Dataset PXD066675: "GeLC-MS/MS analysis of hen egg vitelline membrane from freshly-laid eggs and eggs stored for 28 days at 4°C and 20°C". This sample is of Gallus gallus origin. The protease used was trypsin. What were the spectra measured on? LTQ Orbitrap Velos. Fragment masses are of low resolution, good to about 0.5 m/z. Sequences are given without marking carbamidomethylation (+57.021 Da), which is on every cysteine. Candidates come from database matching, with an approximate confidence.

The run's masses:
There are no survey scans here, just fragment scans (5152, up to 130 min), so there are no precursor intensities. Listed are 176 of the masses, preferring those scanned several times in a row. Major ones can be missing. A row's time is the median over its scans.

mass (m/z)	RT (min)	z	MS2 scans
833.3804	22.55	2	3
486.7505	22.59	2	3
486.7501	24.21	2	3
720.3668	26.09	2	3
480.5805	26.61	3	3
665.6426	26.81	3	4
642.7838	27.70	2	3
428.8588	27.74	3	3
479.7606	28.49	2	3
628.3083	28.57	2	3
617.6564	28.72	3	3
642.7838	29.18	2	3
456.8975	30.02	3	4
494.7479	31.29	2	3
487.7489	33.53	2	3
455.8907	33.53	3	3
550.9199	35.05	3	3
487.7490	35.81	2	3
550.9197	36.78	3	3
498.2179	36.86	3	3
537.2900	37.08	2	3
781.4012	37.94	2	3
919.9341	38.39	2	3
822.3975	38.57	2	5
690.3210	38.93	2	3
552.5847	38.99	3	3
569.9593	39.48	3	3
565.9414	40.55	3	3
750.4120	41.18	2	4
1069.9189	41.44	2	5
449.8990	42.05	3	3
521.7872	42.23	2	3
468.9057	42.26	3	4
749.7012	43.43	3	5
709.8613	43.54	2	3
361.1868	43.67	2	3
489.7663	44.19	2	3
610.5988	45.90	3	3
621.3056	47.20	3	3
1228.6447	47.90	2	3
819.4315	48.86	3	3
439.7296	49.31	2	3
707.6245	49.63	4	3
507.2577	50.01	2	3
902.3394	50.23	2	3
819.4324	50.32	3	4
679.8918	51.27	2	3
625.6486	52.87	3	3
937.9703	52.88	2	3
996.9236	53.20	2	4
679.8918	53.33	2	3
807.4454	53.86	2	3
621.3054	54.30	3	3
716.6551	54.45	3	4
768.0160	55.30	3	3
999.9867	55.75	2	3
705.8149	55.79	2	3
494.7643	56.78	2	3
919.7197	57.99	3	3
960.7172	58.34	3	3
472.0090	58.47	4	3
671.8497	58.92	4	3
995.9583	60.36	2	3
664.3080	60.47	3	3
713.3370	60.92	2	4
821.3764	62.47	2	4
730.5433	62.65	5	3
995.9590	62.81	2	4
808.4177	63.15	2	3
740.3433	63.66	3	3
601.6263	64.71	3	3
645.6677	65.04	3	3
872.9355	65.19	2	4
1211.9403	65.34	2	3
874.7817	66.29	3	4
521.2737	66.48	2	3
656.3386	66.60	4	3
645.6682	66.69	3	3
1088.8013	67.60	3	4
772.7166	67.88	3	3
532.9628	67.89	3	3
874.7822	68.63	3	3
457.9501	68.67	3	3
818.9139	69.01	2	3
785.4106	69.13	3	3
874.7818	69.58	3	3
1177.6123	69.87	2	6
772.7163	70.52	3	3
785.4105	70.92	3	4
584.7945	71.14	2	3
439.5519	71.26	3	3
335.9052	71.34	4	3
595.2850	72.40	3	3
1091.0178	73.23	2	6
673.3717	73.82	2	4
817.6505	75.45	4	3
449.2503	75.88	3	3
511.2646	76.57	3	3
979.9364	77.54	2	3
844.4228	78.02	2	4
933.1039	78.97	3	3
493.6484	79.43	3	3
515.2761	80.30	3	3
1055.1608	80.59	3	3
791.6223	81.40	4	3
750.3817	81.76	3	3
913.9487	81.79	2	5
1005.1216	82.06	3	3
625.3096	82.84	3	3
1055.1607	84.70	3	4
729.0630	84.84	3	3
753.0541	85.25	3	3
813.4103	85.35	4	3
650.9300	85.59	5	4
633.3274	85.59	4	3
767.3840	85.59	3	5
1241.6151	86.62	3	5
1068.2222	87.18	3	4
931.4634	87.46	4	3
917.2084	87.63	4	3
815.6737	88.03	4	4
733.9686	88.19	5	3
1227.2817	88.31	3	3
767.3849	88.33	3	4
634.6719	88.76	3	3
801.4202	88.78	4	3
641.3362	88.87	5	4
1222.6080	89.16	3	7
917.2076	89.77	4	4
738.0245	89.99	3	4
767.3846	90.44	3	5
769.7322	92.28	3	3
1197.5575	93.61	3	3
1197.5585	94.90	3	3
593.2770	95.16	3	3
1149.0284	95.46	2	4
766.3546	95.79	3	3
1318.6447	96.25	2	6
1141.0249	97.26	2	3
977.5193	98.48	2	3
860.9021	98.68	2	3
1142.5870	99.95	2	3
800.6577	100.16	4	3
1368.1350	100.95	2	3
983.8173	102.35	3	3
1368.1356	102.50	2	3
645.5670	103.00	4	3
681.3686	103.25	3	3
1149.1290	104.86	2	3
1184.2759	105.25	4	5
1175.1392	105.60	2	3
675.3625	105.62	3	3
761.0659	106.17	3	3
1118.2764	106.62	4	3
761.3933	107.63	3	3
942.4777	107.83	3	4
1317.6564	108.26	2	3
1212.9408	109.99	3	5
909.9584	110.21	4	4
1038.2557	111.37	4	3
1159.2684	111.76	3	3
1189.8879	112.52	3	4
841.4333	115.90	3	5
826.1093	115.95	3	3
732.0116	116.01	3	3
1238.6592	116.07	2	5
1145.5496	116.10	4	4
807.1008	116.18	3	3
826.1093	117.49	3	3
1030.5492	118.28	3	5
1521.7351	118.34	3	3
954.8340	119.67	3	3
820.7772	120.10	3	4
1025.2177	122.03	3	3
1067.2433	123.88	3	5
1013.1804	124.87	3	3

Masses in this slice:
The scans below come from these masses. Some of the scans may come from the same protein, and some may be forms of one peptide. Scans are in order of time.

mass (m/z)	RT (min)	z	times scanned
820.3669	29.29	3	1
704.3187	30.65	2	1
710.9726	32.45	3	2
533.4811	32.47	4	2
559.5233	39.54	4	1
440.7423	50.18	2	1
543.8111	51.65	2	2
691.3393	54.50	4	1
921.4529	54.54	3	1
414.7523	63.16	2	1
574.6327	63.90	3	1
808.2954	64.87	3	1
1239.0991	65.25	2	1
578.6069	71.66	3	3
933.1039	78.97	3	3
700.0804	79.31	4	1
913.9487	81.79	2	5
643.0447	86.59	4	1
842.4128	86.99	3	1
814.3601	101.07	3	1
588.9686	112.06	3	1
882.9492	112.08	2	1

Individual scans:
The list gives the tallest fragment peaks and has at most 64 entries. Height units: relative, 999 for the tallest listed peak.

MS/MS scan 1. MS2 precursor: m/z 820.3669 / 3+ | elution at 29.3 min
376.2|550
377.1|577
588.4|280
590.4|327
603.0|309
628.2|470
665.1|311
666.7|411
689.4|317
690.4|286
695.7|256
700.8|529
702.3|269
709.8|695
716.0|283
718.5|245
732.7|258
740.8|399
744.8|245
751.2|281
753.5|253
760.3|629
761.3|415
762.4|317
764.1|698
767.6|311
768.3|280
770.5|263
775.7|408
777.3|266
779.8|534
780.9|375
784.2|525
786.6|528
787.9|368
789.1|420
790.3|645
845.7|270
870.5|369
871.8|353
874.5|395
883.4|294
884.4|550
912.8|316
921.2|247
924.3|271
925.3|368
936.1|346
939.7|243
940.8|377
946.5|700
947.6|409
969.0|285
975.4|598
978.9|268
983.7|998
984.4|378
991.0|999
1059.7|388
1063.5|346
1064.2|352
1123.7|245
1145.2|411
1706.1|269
Proposed sequence: IGYCSNTCSKTQIWATSHGCK
P(correct): 0.99
Source protein: Ovodefensin A2 (OvoDA1-2, A0A8V0Y3V9)
Fragment matches: [(588.4, "y5"), (689.4, "y6"), (700.8, "b12^2"), (718.5, "b19^3"), (760.3, "y7"), (764.1, "y19^3"), (768.3, "a7"), (883.4, "y15^2"), (939.7, "y16^2"), (946.5, "y8"), (947.6, "y8 M+1"), (983.7, "y17^2"), (1059.7, "y9"), (1063.5, "y18^2"), (1145.2, "y19^2")]

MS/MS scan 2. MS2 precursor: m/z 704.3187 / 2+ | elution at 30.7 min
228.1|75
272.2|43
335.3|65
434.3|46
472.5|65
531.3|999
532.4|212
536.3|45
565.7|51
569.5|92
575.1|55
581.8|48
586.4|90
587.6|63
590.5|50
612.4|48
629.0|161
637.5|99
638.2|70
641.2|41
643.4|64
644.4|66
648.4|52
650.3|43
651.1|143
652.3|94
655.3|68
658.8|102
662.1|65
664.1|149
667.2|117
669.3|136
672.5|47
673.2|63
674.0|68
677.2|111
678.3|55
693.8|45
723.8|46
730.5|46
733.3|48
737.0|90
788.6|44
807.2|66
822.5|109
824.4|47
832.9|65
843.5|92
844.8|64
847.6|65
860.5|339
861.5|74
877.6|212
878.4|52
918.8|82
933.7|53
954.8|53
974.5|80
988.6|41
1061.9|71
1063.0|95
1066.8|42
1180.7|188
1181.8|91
Proposed sequence: NIDNEQYPVCR
P(correct): 0.98
Source protein: Spondin-1 (SPON1, Q9W770)
Fragment matches: [(228.1, "b2"), (335.3, "y2"), (434.3, "y3"), (531.3, "y4"), (532.4, "y4 M+1"), (586.4, "b5"), (822.5, "y6"), (860.5, "b7-NH3"), (861.5, "b7-NH3 M+1"), (877.6, "b7"), (878.4, "b7 M+1"), (974.5, "b8"), (1180.7, "y9"), (1181.8, "y9 M+1")]

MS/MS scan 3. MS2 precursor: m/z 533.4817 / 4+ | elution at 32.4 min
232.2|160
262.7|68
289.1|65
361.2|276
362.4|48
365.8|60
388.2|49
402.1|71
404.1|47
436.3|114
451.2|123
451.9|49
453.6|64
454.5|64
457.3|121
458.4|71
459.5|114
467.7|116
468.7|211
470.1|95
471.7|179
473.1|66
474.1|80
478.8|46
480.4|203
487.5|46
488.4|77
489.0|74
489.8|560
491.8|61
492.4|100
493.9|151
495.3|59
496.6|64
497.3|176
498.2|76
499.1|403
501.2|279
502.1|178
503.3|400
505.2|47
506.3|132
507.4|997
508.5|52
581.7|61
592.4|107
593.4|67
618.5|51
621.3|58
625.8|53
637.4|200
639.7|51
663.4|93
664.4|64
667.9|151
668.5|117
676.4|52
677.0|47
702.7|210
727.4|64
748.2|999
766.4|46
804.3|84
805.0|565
Proposed sequence: ICKYDEHECVCIYEGR
P(correct): 0.99
Source protein: VWFD domain-containing protein (MUC5ACL, A0A8V0ZNE4)
Fragment matches: [(232.2, "y2"), (361.2, "y3"), (474.1, "b7^2"), (499.1, "b11^3"), (506.3, "y4-H2O"), (618.5, "b9^2"), (637.4, "y5"), (663.4, "b5-NH3"), (667.9, "b10^2"), (748.2, "b11^2"), (804.3, "b12^2")]

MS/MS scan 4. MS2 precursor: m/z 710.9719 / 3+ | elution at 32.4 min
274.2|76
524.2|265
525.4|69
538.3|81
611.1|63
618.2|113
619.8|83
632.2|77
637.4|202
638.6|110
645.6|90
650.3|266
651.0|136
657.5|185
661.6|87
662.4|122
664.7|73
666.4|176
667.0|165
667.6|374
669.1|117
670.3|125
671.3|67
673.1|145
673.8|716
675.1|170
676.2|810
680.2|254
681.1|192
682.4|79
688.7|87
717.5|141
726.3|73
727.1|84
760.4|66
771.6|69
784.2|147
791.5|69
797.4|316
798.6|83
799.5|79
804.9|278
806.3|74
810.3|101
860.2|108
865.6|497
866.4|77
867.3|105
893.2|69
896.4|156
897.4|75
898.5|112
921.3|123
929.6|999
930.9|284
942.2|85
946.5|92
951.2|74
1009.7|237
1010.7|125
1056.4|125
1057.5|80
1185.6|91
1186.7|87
The same neutral mass as scan 3, at another charge and at about the same time. The peaks in common include scan 3's b9^2, b10^2 and y5.
Proposed sequence: ICKYDEHECVCIYEGR
P(correct): 0.99
Source protein: VWFD domain-containing protein (MUC5ACL, A0A8V0ZNE4)
Fragment matches: [(274.2, "b2"), (524.2, "y4"), (525.4, "y4 M+1"), (538.3, "b8^2"), (618.2, "b9^2"), (637.4, "y5"), (661.6, "y10^2"), (667.6, "b10^2"), (680.2, "b5"), (726.3, "y11^2"), (784.2, "y12^2"), (797.4, "y6"), (865.6, "y13^2"), (896.4, "y7"), (897.4, "y7 M+1"), (929.6, "y14^2"), (946.5, "b7"), (1009.7, "y15^2"), (1056.4, "y8"), (1185.6, "y9")]

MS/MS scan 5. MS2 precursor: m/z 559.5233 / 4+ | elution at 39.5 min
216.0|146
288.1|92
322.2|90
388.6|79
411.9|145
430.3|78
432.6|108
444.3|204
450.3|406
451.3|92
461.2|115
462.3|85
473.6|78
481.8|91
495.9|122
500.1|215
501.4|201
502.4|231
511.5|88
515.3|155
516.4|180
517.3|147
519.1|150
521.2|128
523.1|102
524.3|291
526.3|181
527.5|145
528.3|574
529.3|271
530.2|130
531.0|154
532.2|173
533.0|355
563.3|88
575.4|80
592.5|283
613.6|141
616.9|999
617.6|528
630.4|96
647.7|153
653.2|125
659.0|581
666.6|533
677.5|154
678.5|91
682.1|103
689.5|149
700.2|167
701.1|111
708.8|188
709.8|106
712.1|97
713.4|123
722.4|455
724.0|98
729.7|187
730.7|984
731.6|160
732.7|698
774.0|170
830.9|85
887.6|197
Proposed sequence: TCSIINSQVFSACHNKVNR
P(correct): 0.99
Source protein: Mucin-6 (MUC6, F1NBL0)
Fragment matches: [(388.6, "b7^2"), (502.4, "b9^2"), (516.4, "y4"), (575.4, "b5"), (616.9, "y10^2 or b16^3"), (630.4, "y5"), (659.0, "y17^3"), (666.6, "y11^2"), (730.7, "y12^2"), (774.0, "y13^2"), (830.9, "y14^2"), (887.6, "y15^2")]

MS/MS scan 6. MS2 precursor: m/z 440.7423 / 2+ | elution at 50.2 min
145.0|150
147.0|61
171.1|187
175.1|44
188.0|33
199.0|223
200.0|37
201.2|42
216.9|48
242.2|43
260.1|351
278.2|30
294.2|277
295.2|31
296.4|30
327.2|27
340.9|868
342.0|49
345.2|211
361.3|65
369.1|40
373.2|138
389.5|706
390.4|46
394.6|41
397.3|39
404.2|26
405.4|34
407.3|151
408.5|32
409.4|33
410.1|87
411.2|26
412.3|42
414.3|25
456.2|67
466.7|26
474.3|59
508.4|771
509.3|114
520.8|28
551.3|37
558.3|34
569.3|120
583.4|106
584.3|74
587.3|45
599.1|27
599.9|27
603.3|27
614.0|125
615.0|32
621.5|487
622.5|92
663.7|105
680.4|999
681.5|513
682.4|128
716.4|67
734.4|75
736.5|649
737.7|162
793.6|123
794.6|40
Proposed sequence: SGDITIFK
P(correct): 0.99
Source protein: Mucin-6 (MUC6, F1NBL0)
Fragment matches: [(145.0, "b2"), (147.0, "y1"), (260.1, "b3"), (294.2, "y2"), (345.2, "a4"), (373.2, "b4"), (397.3, "y7^2"), (407.3, "y3"), (456.2, "b5-H2O"), (474.3, "b5"), (508.4, "y4"), (509.3, "y4 M+1"), (569.3, "b6-H2O"), (587.3, "b6"), (621.5, "y5"), (622.5, "y5 M+1"), (716.4, "b7-H2O"), (734.4, "b7"), (736.5, "y6"), (737.7, "y6 M+1"), (793.6, "y7"), (794.6, "y7 M+1")]

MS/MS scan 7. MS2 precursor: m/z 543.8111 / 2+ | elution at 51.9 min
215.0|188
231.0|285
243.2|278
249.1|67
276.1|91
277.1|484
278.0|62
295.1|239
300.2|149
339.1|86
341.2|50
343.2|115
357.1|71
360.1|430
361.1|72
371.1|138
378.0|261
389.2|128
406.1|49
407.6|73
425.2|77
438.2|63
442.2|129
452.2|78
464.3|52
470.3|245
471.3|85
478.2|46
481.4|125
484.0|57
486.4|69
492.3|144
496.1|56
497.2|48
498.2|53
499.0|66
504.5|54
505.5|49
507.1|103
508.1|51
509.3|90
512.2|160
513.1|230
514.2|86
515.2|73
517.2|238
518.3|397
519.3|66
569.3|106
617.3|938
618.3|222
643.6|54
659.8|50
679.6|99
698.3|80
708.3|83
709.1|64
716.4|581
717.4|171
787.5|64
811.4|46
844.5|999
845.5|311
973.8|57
Proposed sequence: LEGAVVELTR
P(correct): 0.99
Source protein: VWFD domain-containing protein (MUC5ACL, A0A8V0ZNE4)
Fragment matches: [(215.0, "a2"), (243.2, "b2"), (276.1, "y2"), (300.2, "b3"), (343.2, "a4"), (371.1, "b4"), (389.2, "y3"), (452.2, "b5-H2O"), (470.3, "b5"), (471.3, "b5 M+1"), (518.3, "y4"), (519.3, "y4 M+1"), (569.3, "b6"), (617.3, "y5"), (618.3, "y5 M+1"), (716.4, "y6"), (717.4, "y6 M+1"), (787.5, "y7"), (811.4, "b8"), (844.5, "y8"), (845.5, "y8 M+1")]

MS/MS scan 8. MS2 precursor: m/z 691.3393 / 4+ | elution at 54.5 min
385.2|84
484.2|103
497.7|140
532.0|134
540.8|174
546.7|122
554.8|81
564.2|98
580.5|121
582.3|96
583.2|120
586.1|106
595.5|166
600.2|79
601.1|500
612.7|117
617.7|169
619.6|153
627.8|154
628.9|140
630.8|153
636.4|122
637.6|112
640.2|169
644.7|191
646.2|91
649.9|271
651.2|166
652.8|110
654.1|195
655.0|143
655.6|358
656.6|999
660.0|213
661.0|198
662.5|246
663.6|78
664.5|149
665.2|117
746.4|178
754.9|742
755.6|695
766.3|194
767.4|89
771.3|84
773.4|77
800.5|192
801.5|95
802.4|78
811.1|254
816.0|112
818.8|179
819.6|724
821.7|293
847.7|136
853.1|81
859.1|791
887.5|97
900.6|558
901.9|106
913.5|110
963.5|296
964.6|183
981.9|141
Proposed sequence: TSLGKVTLYYQQGCTSALNCGRER
P(correct): 0.90
Source protein: HEP21 secreted LY6/PLAUR domain containing, MHCB region (HEP21, E6N1V2)
Fragment matches: [(754.9, "y13^2"), (773.4, "y6-H2O"), (800.5, "b8 or b14^2"), (859.1, "y22^3"), (900.6, "y15^2"), (963.5, "b9"), (964.6, "b9 M+1"), (981.9, "y16^2")]

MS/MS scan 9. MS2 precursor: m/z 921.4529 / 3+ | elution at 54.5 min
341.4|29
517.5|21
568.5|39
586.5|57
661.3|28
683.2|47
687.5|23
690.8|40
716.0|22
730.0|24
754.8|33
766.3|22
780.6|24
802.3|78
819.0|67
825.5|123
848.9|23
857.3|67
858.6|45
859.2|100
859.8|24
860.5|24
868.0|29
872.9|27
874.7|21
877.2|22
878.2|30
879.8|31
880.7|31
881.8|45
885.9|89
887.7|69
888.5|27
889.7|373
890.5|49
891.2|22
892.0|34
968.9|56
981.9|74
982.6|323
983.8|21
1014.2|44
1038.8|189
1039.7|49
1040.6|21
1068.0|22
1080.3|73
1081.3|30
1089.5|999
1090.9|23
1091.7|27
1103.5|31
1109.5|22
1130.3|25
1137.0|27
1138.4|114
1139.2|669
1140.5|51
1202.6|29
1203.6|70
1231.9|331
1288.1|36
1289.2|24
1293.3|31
Same neutral mass as scan 8, in a different charge state and at about the same time. The peaks in common include scan 8's y13^2, y16^2 and y22^3.
Proposed sequence: TSLGKVTLYYQQGCTSALNCGRER
P(correct): 0.90
Source protein: HEP21 secreted LY6/PLAUR domain containing, MHCB region (HEP21, E6N1V2)
Fragment matches: [(586.5, "b6"), (687.5, "b7"), (690.8, "y12^2"), (754.8, "y13^2"), (819.0, "y14^2"), (859.2, "y22^3"), (885.9, "b16-NH3^2 or b16-H2O^2"), (981.9, "y16^2"), (1038.8, "y17^2"), (1138.4, "y19^2"), (1202.6, "y20^2")]

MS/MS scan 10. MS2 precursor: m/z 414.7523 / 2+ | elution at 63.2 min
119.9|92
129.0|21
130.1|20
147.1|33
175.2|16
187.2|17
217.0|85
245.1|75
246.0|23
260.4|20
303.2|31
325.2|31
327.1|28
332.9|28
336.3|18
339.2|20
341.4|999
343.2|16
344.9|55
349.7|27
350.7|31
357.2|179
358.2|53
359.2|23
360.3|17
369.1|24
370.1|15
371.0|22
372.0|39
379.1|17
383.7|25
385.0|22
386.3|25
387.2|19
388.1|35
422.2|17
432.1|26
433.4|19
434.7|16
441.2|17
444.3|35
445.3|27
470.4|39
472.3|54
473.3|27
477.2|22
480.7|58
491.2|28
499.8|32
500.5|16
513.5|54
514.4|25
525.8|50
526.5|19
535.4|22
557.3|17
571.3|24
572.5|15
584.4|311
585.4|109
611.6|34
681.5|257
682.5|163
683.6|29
Proposed sequence: FPNIPLK
P(correct): 0.99
Source protein: VWFD domain-containing protein (MUC5ACL, A0A8V0ZNE4)
Fragment matches: [(147.1, "y1"), (217.0, "a2"), (245.1, "b2"), (260.4, "y2"), (341.4, "y6^2"), (357.2, "y3"), (358.2, "y3 M+1"), (359.2, "b3"), (444.3, "a4"), (470.4, "y4"), (472.3, "b4"), (584.4, "y5"), (585.4, "y5 M+1"), (681.5, "y6"), (682.5, "b6"), (683.6, "b6 M+1")]

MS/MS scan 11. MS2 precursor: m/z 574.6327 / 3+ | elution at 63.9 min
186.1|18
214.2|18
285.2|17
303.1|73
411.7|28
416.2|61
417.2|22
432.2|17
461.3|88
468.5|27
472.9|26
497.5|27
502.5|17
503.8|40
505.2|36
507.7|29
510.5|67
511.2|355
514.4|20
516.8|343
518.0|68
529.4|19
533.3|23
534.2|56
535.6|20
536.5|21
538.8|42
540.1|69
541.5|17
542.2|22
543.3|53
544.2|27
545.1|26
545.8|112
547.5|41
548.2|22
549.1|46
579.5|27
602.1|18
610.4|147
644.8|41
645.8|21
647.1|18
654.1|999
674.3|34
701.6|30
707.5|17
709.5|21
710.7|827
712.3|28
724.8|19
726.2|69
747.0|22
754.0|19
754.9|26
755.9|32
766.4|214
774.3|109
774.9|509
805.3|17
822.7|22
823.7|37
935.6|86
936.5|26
Proposed sequence: SSQLSNAIVDKFEQR
P(correct): 0.99
Source protein: Complement C8 gamma chain (C8G, A0A8V1AKH4)
Fragment matches: [(416.2, "b4"), (417.2, "b4 M+1"), (461.3, "y7^2"), (516.8, "y13^3"), (545.8, "y14^3"), (610.4, "y10^2"), (654.1, "y11^2"), (710.7, "y12^2 or b13^2"), (766.4, "b14-NH3^2 or y13-NH3^2"), (774.3, "b14^2 or y13^2")]

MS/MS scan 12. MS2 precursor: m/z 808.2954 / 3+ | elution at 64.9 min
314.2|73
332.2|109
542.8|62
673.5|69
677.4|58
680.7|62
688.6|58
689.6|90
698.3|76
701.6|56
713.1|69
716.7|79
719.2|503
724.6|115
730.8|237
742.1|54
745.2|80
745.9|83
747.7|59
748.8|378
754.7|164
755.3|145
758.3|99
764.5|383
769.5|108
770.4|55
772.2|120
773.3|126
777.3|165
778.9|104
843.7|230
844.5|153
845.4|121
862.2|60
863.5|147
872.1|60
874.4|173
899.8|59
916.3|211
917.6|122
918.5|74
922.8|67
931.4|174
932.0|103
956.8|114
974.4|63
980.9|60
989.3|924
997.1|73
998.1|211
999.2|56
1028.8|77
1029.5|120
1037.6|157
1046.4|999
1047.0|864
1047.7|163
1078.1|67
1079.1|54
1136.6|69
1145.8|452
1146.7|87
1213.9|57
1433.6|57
Proposed sequence: YSCCETDLCNEKWDDDPTD
P(correct): 0.99
Source protein: HEP21 secreted LY6/PLAUR domain containing, MHCB region (HEP21, E6N1V2)
Fragment matches: [(314.2, "y3-H2O"), (332.2, "y3"), (677.4, "y6"), (754.7, "y12^2"), (773.3, "a6"), (863.5, "y7"), (916.3, "b7"), (931.4, "b14^2"), (974.4, "y8-NH3"), (989.3, "b15^2"), (998.1, "y16-H2O^2"), (1029.5, "b8"), (1037.6, "b16-H2O^2"), (1046.4, "b16^2"), (1078.1, "y17-H2O^2"), (1136.6, "b18-H2O^2"), (1145.8, "b18^2")]

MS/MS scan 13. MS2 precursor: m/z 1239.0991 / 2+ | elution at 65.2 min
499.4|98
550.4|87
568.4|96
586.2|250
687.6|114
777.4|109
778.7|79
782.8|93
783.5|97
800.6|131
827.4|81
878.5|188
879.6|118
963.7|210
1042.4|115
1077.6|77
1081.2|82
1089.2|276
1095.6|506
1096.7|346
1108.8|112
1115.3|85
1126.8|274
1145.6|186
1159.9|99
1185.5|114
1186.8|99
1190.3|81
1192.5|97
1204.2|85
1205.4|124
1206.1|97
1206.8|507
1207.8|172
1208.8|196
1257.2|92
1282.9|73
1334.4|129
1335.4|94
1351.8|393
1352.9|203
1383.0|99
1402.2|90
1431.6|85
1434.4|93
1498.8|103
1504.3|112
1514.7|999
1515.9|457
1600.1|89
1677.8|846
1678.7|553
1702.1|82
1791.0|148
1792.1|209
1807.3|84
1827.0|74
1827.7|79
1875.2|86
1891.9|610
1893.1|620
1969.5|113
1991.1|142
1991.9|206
Proposed sequence: TSLGKVTLYYQQGCTSALNCGR
P(correct): 0.90
Source protein: HEP21 secreted LY6/PLAUR domain containing, MHCB region (HEP21, E6N1V2)
Fragment matches: [(568.4, "b6-H2O"), (687.6, "b7"), (777.4, "y7"), (782.8, "b8-H2O"), (783.5, "b8-NH3"), (800.6, "b8"), (878.5, "y8"), (879.6, "y8 M+1"), (963.7, "b9"), (1077.6, "y10-H2O"), (1095.6, "y10"), (1096.7, "y10 M+1"), (1108.8, "b10-H2O"), (1126.8, "b10"), (1351.8, "y12"), (1352.9, "y12 M+1"), (1383.0, "b12"), (1514.7, "y13"), (1515.9, "y13 M+1"), (1600.1, "b14"), (1677.8, "y14"), (1678.7, "y14 M+1"), (1791.0, "y15"), (1891.9, "y16"), (1893.1, "y16 M+1"), (1991.1, "y17")]

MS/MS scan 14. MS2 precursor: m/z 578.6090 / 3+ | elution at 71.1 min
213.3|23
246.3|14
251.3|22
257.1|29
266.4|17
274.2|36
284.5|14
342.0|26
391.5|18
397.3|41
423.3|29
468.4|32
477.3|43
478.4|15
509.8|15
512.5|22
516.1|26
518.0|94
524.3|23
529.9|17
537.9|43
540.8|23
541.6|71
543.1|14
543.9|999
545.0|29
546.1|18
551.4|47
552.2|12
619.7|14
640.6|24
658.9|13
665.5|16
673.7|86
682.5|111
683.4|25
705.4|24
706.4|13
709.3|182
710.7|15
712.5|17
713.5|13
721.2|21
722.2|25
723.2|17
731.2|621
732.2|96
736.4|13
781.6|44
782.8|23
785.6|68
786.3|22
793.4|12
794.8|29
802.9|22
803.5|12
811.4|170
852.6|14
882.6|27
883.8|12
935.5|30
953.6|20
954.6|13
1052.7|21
Proposed sequence: LCDSNDFTVLGDIHK
P(correct): 0.99
Source protein: VWFD domain-containing protein (MUC5ACL, A0A8V0ZNE4)
Fragment matches: [(274.2, "b2"), (397.3, "y3"), (468.4, "b8-H2O^2"), (477.3, "b8^2"), (512.5, "y4"), (518.0, "b9-H2O^2"), (551.4, "y5-H2O"), (552.2, "y5-H2O M+1"), (673.7, "y12^2"), (682.5, "y6"), (683.4, "y6 M+1"), (705.4, "b6"), (706.4, "b6 M+1"), (731.2, "y13^2"), (781.6, "y7"), (882.6, "y8"), (883.8, "y8 M+1"), (935.5, "b8-H2O"), (953.6, "b8"), (954.6, "b8 M+1")]

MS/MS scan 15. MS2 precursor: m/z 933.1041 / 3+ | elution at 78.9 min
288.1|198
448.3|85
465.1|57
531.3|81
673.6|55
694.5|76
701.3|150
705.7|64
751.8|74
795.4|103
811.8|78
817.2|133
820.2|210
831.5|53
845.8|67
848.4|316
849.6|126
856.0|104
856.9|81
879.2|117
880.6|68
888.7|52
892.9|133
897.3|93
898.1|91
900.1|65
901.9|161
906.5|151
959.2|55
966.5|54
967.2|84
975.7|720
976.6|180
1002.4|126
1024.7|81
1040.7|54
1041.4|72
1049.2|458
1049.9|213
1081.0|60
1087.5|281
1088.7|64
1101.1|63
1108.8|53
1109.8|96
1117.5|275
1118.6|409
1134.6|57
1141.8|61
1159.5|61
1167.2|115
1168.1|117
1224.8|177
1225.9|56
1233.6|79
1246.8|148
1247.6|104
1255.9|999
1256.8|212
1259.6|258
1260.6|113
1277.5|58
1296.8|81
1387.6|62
Proposed sequence: WYDVHFPTLHNKGDYETYQDIR
P(correct): 0.99
Source protein: VWFD domain-containing protein (MUC5ACL, A0A8V0ZNE4)
Fragment matches: [(288.1, "y2"), (465.1, "b3"), (531.3, "y4"), (701.3, "b5"), (751.8, "y12^2"), (795.4, "y6"), (820.2, "y13^2"), (848.4, "b6"), (849.6, "b6 M+1"), (856.0, "b14^2"), (906.5, "y7-H2O"), (966.5, "y16-H2O^2"), (975.7, "y16^2"), (1002.4, "b16^2"), (1049.2, "y17^2"), (1087.5, "y8"), (1088.7, "y8 M+1"), (1117.5, "y18^2"), (1159.5, "b9"), (1167.2, "y19^2"), (1224.8, "y20^2"), (1246.8, "b20-H2O^2"), (1255.9, "b20^2"), (1259.6, "y10"), (1260.6, "y10 M+1"), (1387.6, "y11")]

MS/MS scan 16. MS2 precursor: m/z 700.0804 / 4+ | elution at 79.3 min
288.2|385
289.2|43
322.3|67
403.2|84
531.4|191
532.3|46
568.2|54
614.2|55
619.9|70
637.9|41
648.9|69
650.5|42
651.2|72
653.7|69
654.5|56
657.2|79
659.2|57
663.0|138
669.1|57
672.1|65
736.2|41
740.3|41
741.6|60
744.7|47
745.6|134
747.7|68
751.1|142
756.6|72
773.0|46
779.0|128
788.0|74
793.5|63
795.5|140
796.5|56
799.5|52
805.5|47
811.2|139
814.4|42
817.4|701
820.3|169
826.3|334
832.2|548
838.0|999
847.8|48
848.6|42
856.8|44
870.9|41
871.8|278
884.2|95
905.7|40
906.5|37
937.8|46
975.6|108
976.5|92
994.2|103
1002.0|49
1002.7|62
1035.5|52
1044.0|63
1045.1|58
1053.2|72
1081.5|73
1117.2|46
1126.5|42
Same neutral mass as scan 15, at another charge and at about the same time. Recurring here: that scan's b16^2, y2, y4, y6 and y16^2.
Proposed sequence: WYDVHFPTLHNKGDYETYQDIR
P(correct): 0.99
Source protein: VWFD domain-containing protein (MUC5ACL, A0A8V0ZNE4)
Fragment matches: [(288.2, "y2"), (322.3, "a2"), (403.2, "y3"), (531.4, "y4"), (532.3, "y4 M+1"), (745.6, "y18^3"), (795.5, "y6"), (796.5, "y6 M+1"), (820.3, "y13^2 or a6"), (975.6, "y16^2"), (1002.0, "b16^2")]

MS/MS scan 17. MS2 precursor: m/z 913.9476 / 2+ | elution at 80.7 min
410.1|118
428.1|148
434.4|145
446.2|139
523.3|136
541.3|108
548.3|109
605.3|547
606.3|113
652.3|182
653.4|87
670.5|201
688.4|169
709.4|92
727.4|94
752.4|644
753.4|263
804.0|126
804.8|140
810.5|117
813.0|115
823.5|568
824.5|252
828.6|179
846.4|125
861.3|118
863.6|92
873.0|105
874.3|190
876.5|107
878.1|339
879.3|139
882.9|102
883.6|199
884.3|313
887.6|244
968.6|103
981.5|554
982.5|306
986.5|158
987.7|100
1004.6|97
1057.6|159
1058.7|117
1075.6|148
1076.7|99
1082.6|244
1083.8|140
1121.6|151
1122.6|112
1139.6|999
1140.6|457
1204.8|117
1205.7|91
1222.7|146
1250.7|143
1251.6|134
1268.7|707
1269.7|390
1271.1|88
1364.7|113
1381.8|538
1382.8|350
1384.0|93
Proposed sequence: TTSGVIEGTSAAFGNTWK
P(correct): 0.99
Source protein: VWFD domain-containing protein (MUC5ACL, A0A8V0ZNE4)
Fragment matches: [(434.4, "y3"), (446.2, "b5"), (541.3, "b6-H2O"), (548.3, "y4"), (605.3, "y5"), (606.3, "y5 M+1"), (670.5, "b7-H2O"), (688.4, "b7"), (727.4, "b8-H2O"), (752.4, "y6"), (753.4, "y6 M+1"), (813.0, "y16^2"), (823.5, "y7"), (824.5, "y7 M+1"), (846.4, "b9"), (863.6, "y17^2"), (876.5, "y8-H2O"), (981.5, "y9"), (982.5, "y9 M+1"), (986.5, "b11-H2O"), (987.7, "b11-H2O M+1"), (1004.6, "b11"), (1057.6, "b12-H2O"), (1058.7, "b12-H2O M+1"), (1075.6, "b12"), (1076.7, "b12 M+1"), (1082.6, "y10"), (1121.6, "y11-H2O"), (1139.6, "y11"), (1140.6, "y11 M+1"), (1222.7, "b13"), (1250.7, "y12-H2O"), (1268.7, "y12"), (1269.7, "y12 M+1"), (1364.7, "y13-NH3"), (1381.8, "y13"), (1382.8, "y13 M+1")]

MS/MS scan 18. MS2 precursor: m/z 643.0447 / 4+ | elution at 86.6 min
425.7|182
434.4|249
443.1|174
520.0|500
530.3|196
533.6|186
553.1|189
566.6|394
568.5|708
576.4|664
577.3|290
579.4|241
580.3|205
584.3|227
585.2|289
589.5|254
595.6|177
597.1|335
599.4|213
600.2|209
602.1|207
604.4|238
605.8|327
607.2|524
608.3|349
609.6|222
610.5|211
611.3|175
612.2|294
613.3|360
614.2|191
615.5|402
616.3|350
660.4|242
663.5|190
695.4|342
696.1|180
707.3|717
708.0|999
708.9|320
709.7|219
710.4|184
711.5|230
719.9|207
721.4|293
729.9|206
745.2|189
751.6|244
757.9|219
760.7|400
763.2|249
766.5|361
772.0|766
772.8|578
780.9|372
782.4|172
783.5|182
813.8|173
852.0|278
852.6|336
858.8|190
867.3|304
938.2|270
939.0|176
Proposed sequence: RFDFEGDCEYVLIQNYCGRK
P(correct): 0.90
Source protein: VWFD domain-containing protein (MUC5ACL, A0A8V0ZNE4)
Fragment matches: [(434.4, "b7^2"), (568.5, "y13^3"), (660.4, "b10^2"), (695.4, "b5"), (707.3, "y11^2"), (766.5, "b12^2"), (772.0, "y12^2"), (852.0, "y13^2"), (867.3, "b7"), (938.2, "y15^2")]

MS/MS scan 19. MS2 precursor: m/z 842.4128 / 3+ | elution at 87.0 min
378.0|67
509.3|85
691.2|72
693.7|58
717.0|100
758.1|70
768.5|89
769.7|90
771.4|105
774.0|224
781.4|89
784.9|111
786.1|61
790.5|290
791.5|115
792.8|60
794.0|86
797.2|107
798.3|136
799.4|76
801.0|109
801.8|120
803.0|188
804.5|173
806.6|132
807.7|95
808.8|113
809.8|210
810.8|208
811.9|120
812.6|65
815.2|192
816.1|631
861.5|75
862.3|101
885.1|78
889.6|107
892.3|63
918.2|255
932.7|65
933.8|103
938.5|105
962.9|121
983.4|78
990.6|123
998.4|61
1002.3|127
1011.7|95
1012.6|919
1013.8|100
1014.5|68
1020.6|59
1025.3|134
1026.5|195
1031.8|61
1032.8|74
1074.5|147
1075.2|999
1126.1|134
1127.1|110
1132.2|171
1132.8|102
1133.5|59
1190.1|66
Proposed sequence: M(+15.99)DDPSEICLSEEISIPAIPHKK
P(correct): 0.99
Source protein: Mucin-6 (MUC6, F1NBL0)
Fragment matches: [(378.0, "b3"), (509.3, "y4"), (691.2, "b6"), (768.5, "b13^2"), (781.4, "y14^2"), (790.5, "y7"), (791.5, "y7 M+1"), (803.0, "b14-H2O^2"), (804.5, "b7"), (861.5, "y15^2"), (918.2, "y16^2"), (990.6, "y9"), (1026.5, "y18^2"), (1074.5, "y19^2"), (1126.1, "b20^2"), (1132.2, "y20^2")]

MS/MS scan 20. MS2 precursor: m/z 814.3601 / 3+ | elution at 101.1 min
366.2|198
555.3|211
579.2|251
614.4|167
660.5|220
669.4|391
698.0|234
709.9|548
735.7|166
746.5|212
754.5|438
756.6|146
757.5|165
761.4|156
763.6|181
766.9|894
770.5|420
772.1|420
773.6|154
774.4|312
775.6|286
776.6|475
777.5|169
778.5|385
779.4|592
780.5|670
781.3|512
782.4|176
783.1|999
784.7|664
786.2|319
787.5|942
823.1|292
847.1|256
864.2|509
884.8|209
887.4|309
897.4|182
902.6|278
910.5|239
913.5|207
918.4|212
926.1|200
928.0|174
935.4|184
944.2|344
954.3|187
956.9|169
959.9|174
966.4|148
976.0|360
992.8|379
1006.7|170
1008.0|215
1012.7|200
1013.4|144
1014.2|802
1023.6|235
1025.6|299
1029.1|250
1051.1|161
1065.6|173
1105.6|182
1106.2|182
Proposed sequence: RFDFEGDCEYVLIQNYCGR
P(correct): 0.99
Source protein: VWFD domain-containing protein (MUC5ACL, A0A8V0ZNE4)
Fragment matches: [(555.3, "y4"), (579.2, "b9^2"), (660.5, "b10^2"), (669.4, "y5"), (709.9, "b11^2"), (757.5, "b12-H2O^2"), (823.1, "b13^2"), (910.5, "y7"), (944.2, "b15^2"), (1023.6, "y8"), (1025.6, "b16^2"), (1105.6, "b17^2 or y9-NH3")]

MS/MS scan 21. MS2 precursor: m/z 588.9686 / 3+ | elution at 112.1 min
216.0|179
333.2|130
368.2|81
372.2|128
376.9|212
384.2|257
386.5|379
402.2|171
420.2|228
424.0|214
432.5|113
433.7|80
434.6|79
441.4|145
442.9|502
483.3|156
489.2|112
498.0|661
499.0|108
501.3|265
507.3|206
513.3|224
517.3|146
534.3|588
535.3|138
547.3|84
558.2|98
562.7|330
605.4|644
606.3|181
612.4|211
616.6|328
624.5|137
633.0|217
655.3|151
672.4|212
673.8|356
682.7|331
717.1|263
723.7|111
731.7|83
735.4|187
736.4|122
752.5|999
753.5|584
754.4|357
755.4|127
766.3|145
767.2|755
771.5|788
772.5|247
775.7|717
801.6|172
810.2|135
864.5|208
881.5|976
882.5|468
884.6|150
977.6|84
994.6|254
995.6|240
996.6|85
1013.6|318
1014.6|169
Proposed sequence: SQSVVGNVLEFANSWK
P(correct): 0.99
Source protein: VWFD domain-containing protein (MUC5ACL, A0A8V0ZNE4)
Fragment matches: [(333.2, "y2"), (376.9, "y6^2"), (386.5, "b8^2"), (402.2, "b4"), (420.2, "y3"), (441.4, "y7^2"), (442.9, "b9^2"), (483.3, "b5-H2O"), (498.0, "y8^2"), (501.3, "b5"), (507.3, "b10^2"), (517.3, "y4-NH3"), (534.3, "y4"), (535.3, "y4 M+1"), (547.3, "y9^2"), (605.4, "y5"), (606.3, "y5 M+1"), (616.6, "b12^2"), (633.0, "y11^2"), (655.3, "b7-NH3"), (672.4, "b7"), (673.8, "b13^2"), (682.7, "y12^2"), (717.1, "b14^2"), (735.4, "y6-NH3"), (752.5, "y6"), (753.5, "y6 M+1"), (771.5, "b8"), (772.5, "b8 M+1"), (775.7, "y14^2"), (810.2, "b15^2"), (864.5, "y7-NH3"), (881.5, "y7"), (882.5, "y7 M+1"), (884.6, "b9"), (994.6, "y8"), (1013.6, "b10"), (1014.6, "b10 M+1")]

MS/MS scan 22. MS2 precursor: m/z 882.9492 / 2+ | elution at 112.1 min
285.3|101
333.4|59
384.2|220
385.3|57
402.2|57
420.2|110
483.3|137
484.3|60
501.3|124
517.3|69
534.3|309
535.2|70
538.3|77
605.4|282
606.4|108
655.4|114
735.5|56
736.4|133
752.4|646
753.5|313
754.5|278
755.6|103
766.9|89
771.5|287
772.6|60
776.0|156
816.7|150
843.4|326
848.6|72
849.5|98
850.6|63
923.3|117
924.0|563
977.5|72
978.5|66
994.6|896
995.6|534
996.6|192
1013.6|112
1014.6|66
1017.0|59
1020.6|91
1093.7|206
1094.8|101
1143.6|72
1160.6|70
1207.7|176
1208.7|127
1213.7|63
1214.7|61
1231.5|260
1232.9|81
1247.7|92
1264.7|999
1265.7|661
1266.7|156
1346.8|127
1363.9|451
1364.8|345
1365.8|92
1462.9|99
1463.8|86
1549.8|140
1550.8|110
Same neutral mass as scan 21, in a different charge state and at about the same time. The peaks in common include that scan's b8, b10, y2, y3, y4, y5, y6 and y8.
Proposed sequence: SQSVVGNVLEFANSWK
P(correct): 0.99
Source protein: VWFD domain-containing protein (MUC5ACL, A0A8V0ZNE4)
Fragment matches: [(285.3, "b3-H2O"), (333.4, "y2"), (384.2, "b4-H2O"), (420.2, "y3"), (483.3, "b5-H2O"), (501.3, "b5"), (517.3, "y4-NH3"), (534.3, "y4"), (535.2, "y4 M+1"), (538.3, "y9-H2O^2"), (605.4, "y5"), (606.4, "y5 M+1"), (655.4, "b7-NH3"), (735.5, "y6-NH3"), (752.4, "y6"), (753.5, "y6 M+1"), (771.5, "b8"), (772.6, "b8 M+1"), (977.5, "y8-NH3"), (994.6, "y8"), (995.6, "y8 M+1"), (1013.6, "b10"), (1014.6, "b10 M+1"), (1093.7, "y9"), (1094.8, "y9 M+1"), (1143.6, "b11-NH3"), (1160.6, "b11"), (1207.7, "y10"), (1208.7, "y10 M+1"), (1213.7, "b12-H2O"), (1247.7, "y11-NH3"), (1264.7, "y11"), (1265.7, "y11 M+1"), (1346.8, "y12-NH3"), (1363.9, "y12"), (1364.8, "y12 M+1"), (1462.9, "y13"), (1463.8, "y13 M+1"), (1549.8, "y14"), (1550.8, "y14 M+1")]

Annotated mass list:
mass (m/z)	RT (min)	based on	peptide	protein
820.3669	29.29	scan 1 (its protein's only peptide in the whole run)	IGYCSNTCSKTQIWATSHGCK	OvoDA1-2 (rests on one peptide)
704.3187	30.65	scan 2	NIDNEQYPVCR	SPON1
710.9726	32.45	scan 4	ICKYDEHECVCIYEGR	MUC5ACL
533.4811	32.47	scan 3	ICKYDEHECVCIYEGR	MUC5ACL
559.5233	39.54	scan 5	TCSIINSQVFSACHNKVNR	MUC6
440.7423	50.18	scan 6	SGDITIFK	MUC6
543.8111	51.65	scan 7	LEGAVVELTR	MUC5ACL
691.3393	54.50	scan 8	TSLGKVTLYYQQGCTSALNCGRER	HEP21
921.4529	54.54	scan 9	TSLGKVTLYYQQGCTSALNCGRER	HEP21
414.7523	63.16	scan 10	FPNIPLK	MUC5ACL
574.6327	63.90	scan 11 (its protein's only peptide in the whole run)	SSQLSNAIVDKFEQR	C8G (rests on one peptide)
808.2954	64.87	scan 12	YSCCETDLCNEKWDDDPTD	HEP21
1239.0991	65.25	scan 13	TSLGKVTLYYQQGCTSALNCGR	HEP21
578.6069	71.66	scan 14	LCDSNDFTVLGDIHK	MUC5ACL
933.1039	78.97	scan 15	WYDVHFPTLHNKGDYETYQDIR	MUC5ACL
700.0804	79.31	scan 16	WYDVHFPTLHNKGDYETYQDIR	MUC5ACL
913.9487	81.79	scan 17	TTSGVIEGTSAAFGNTWK	MUC5ACL
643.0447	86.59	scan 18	RFDFEGDCEYVLIQNYCGRK	MUC5ACL
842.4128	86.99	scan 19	M(+15.99)DDPSEICLSEEISIPAIPHKK	MUC6
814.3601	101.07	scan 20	RFDFEGDCEYVLIQNYCGR	MUC5ACL
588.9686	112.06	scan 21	SQSVVGNVLEFANSWK	MUC5ACL
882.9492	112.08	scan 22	SQSVVGNVLEFANSWK	MUC5ACL

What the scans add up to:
- Scans 3, 4, 7, 10, 14, 15, 16, 17, 18, 20, 21 and 22: 9 peptides of VWFD domain-containing protein (MUC5ACL, A0A8V0ZNE4). These scans cover residues 142-151, 467-481, 588-605, 921-940, 1054-1069, 1263-1278, 1414-1420 and 1537-1558 of its 2139 residues.
- Scans 5, 6 and 19: 3 peptides of Mucin-6 (MUC6, F1NBL0). These scans cover residues 161-182, 439-446 and 1015-1033 of its 1185 residues.
- Scans 8, 9, 12 and 13: 3 peptides of HEP21 secreted LY6/PLAUR domain containing, MHCB region (HEP21, E6N1V2). These scans cover residues 54-77 and 89-107 of its 107 residues.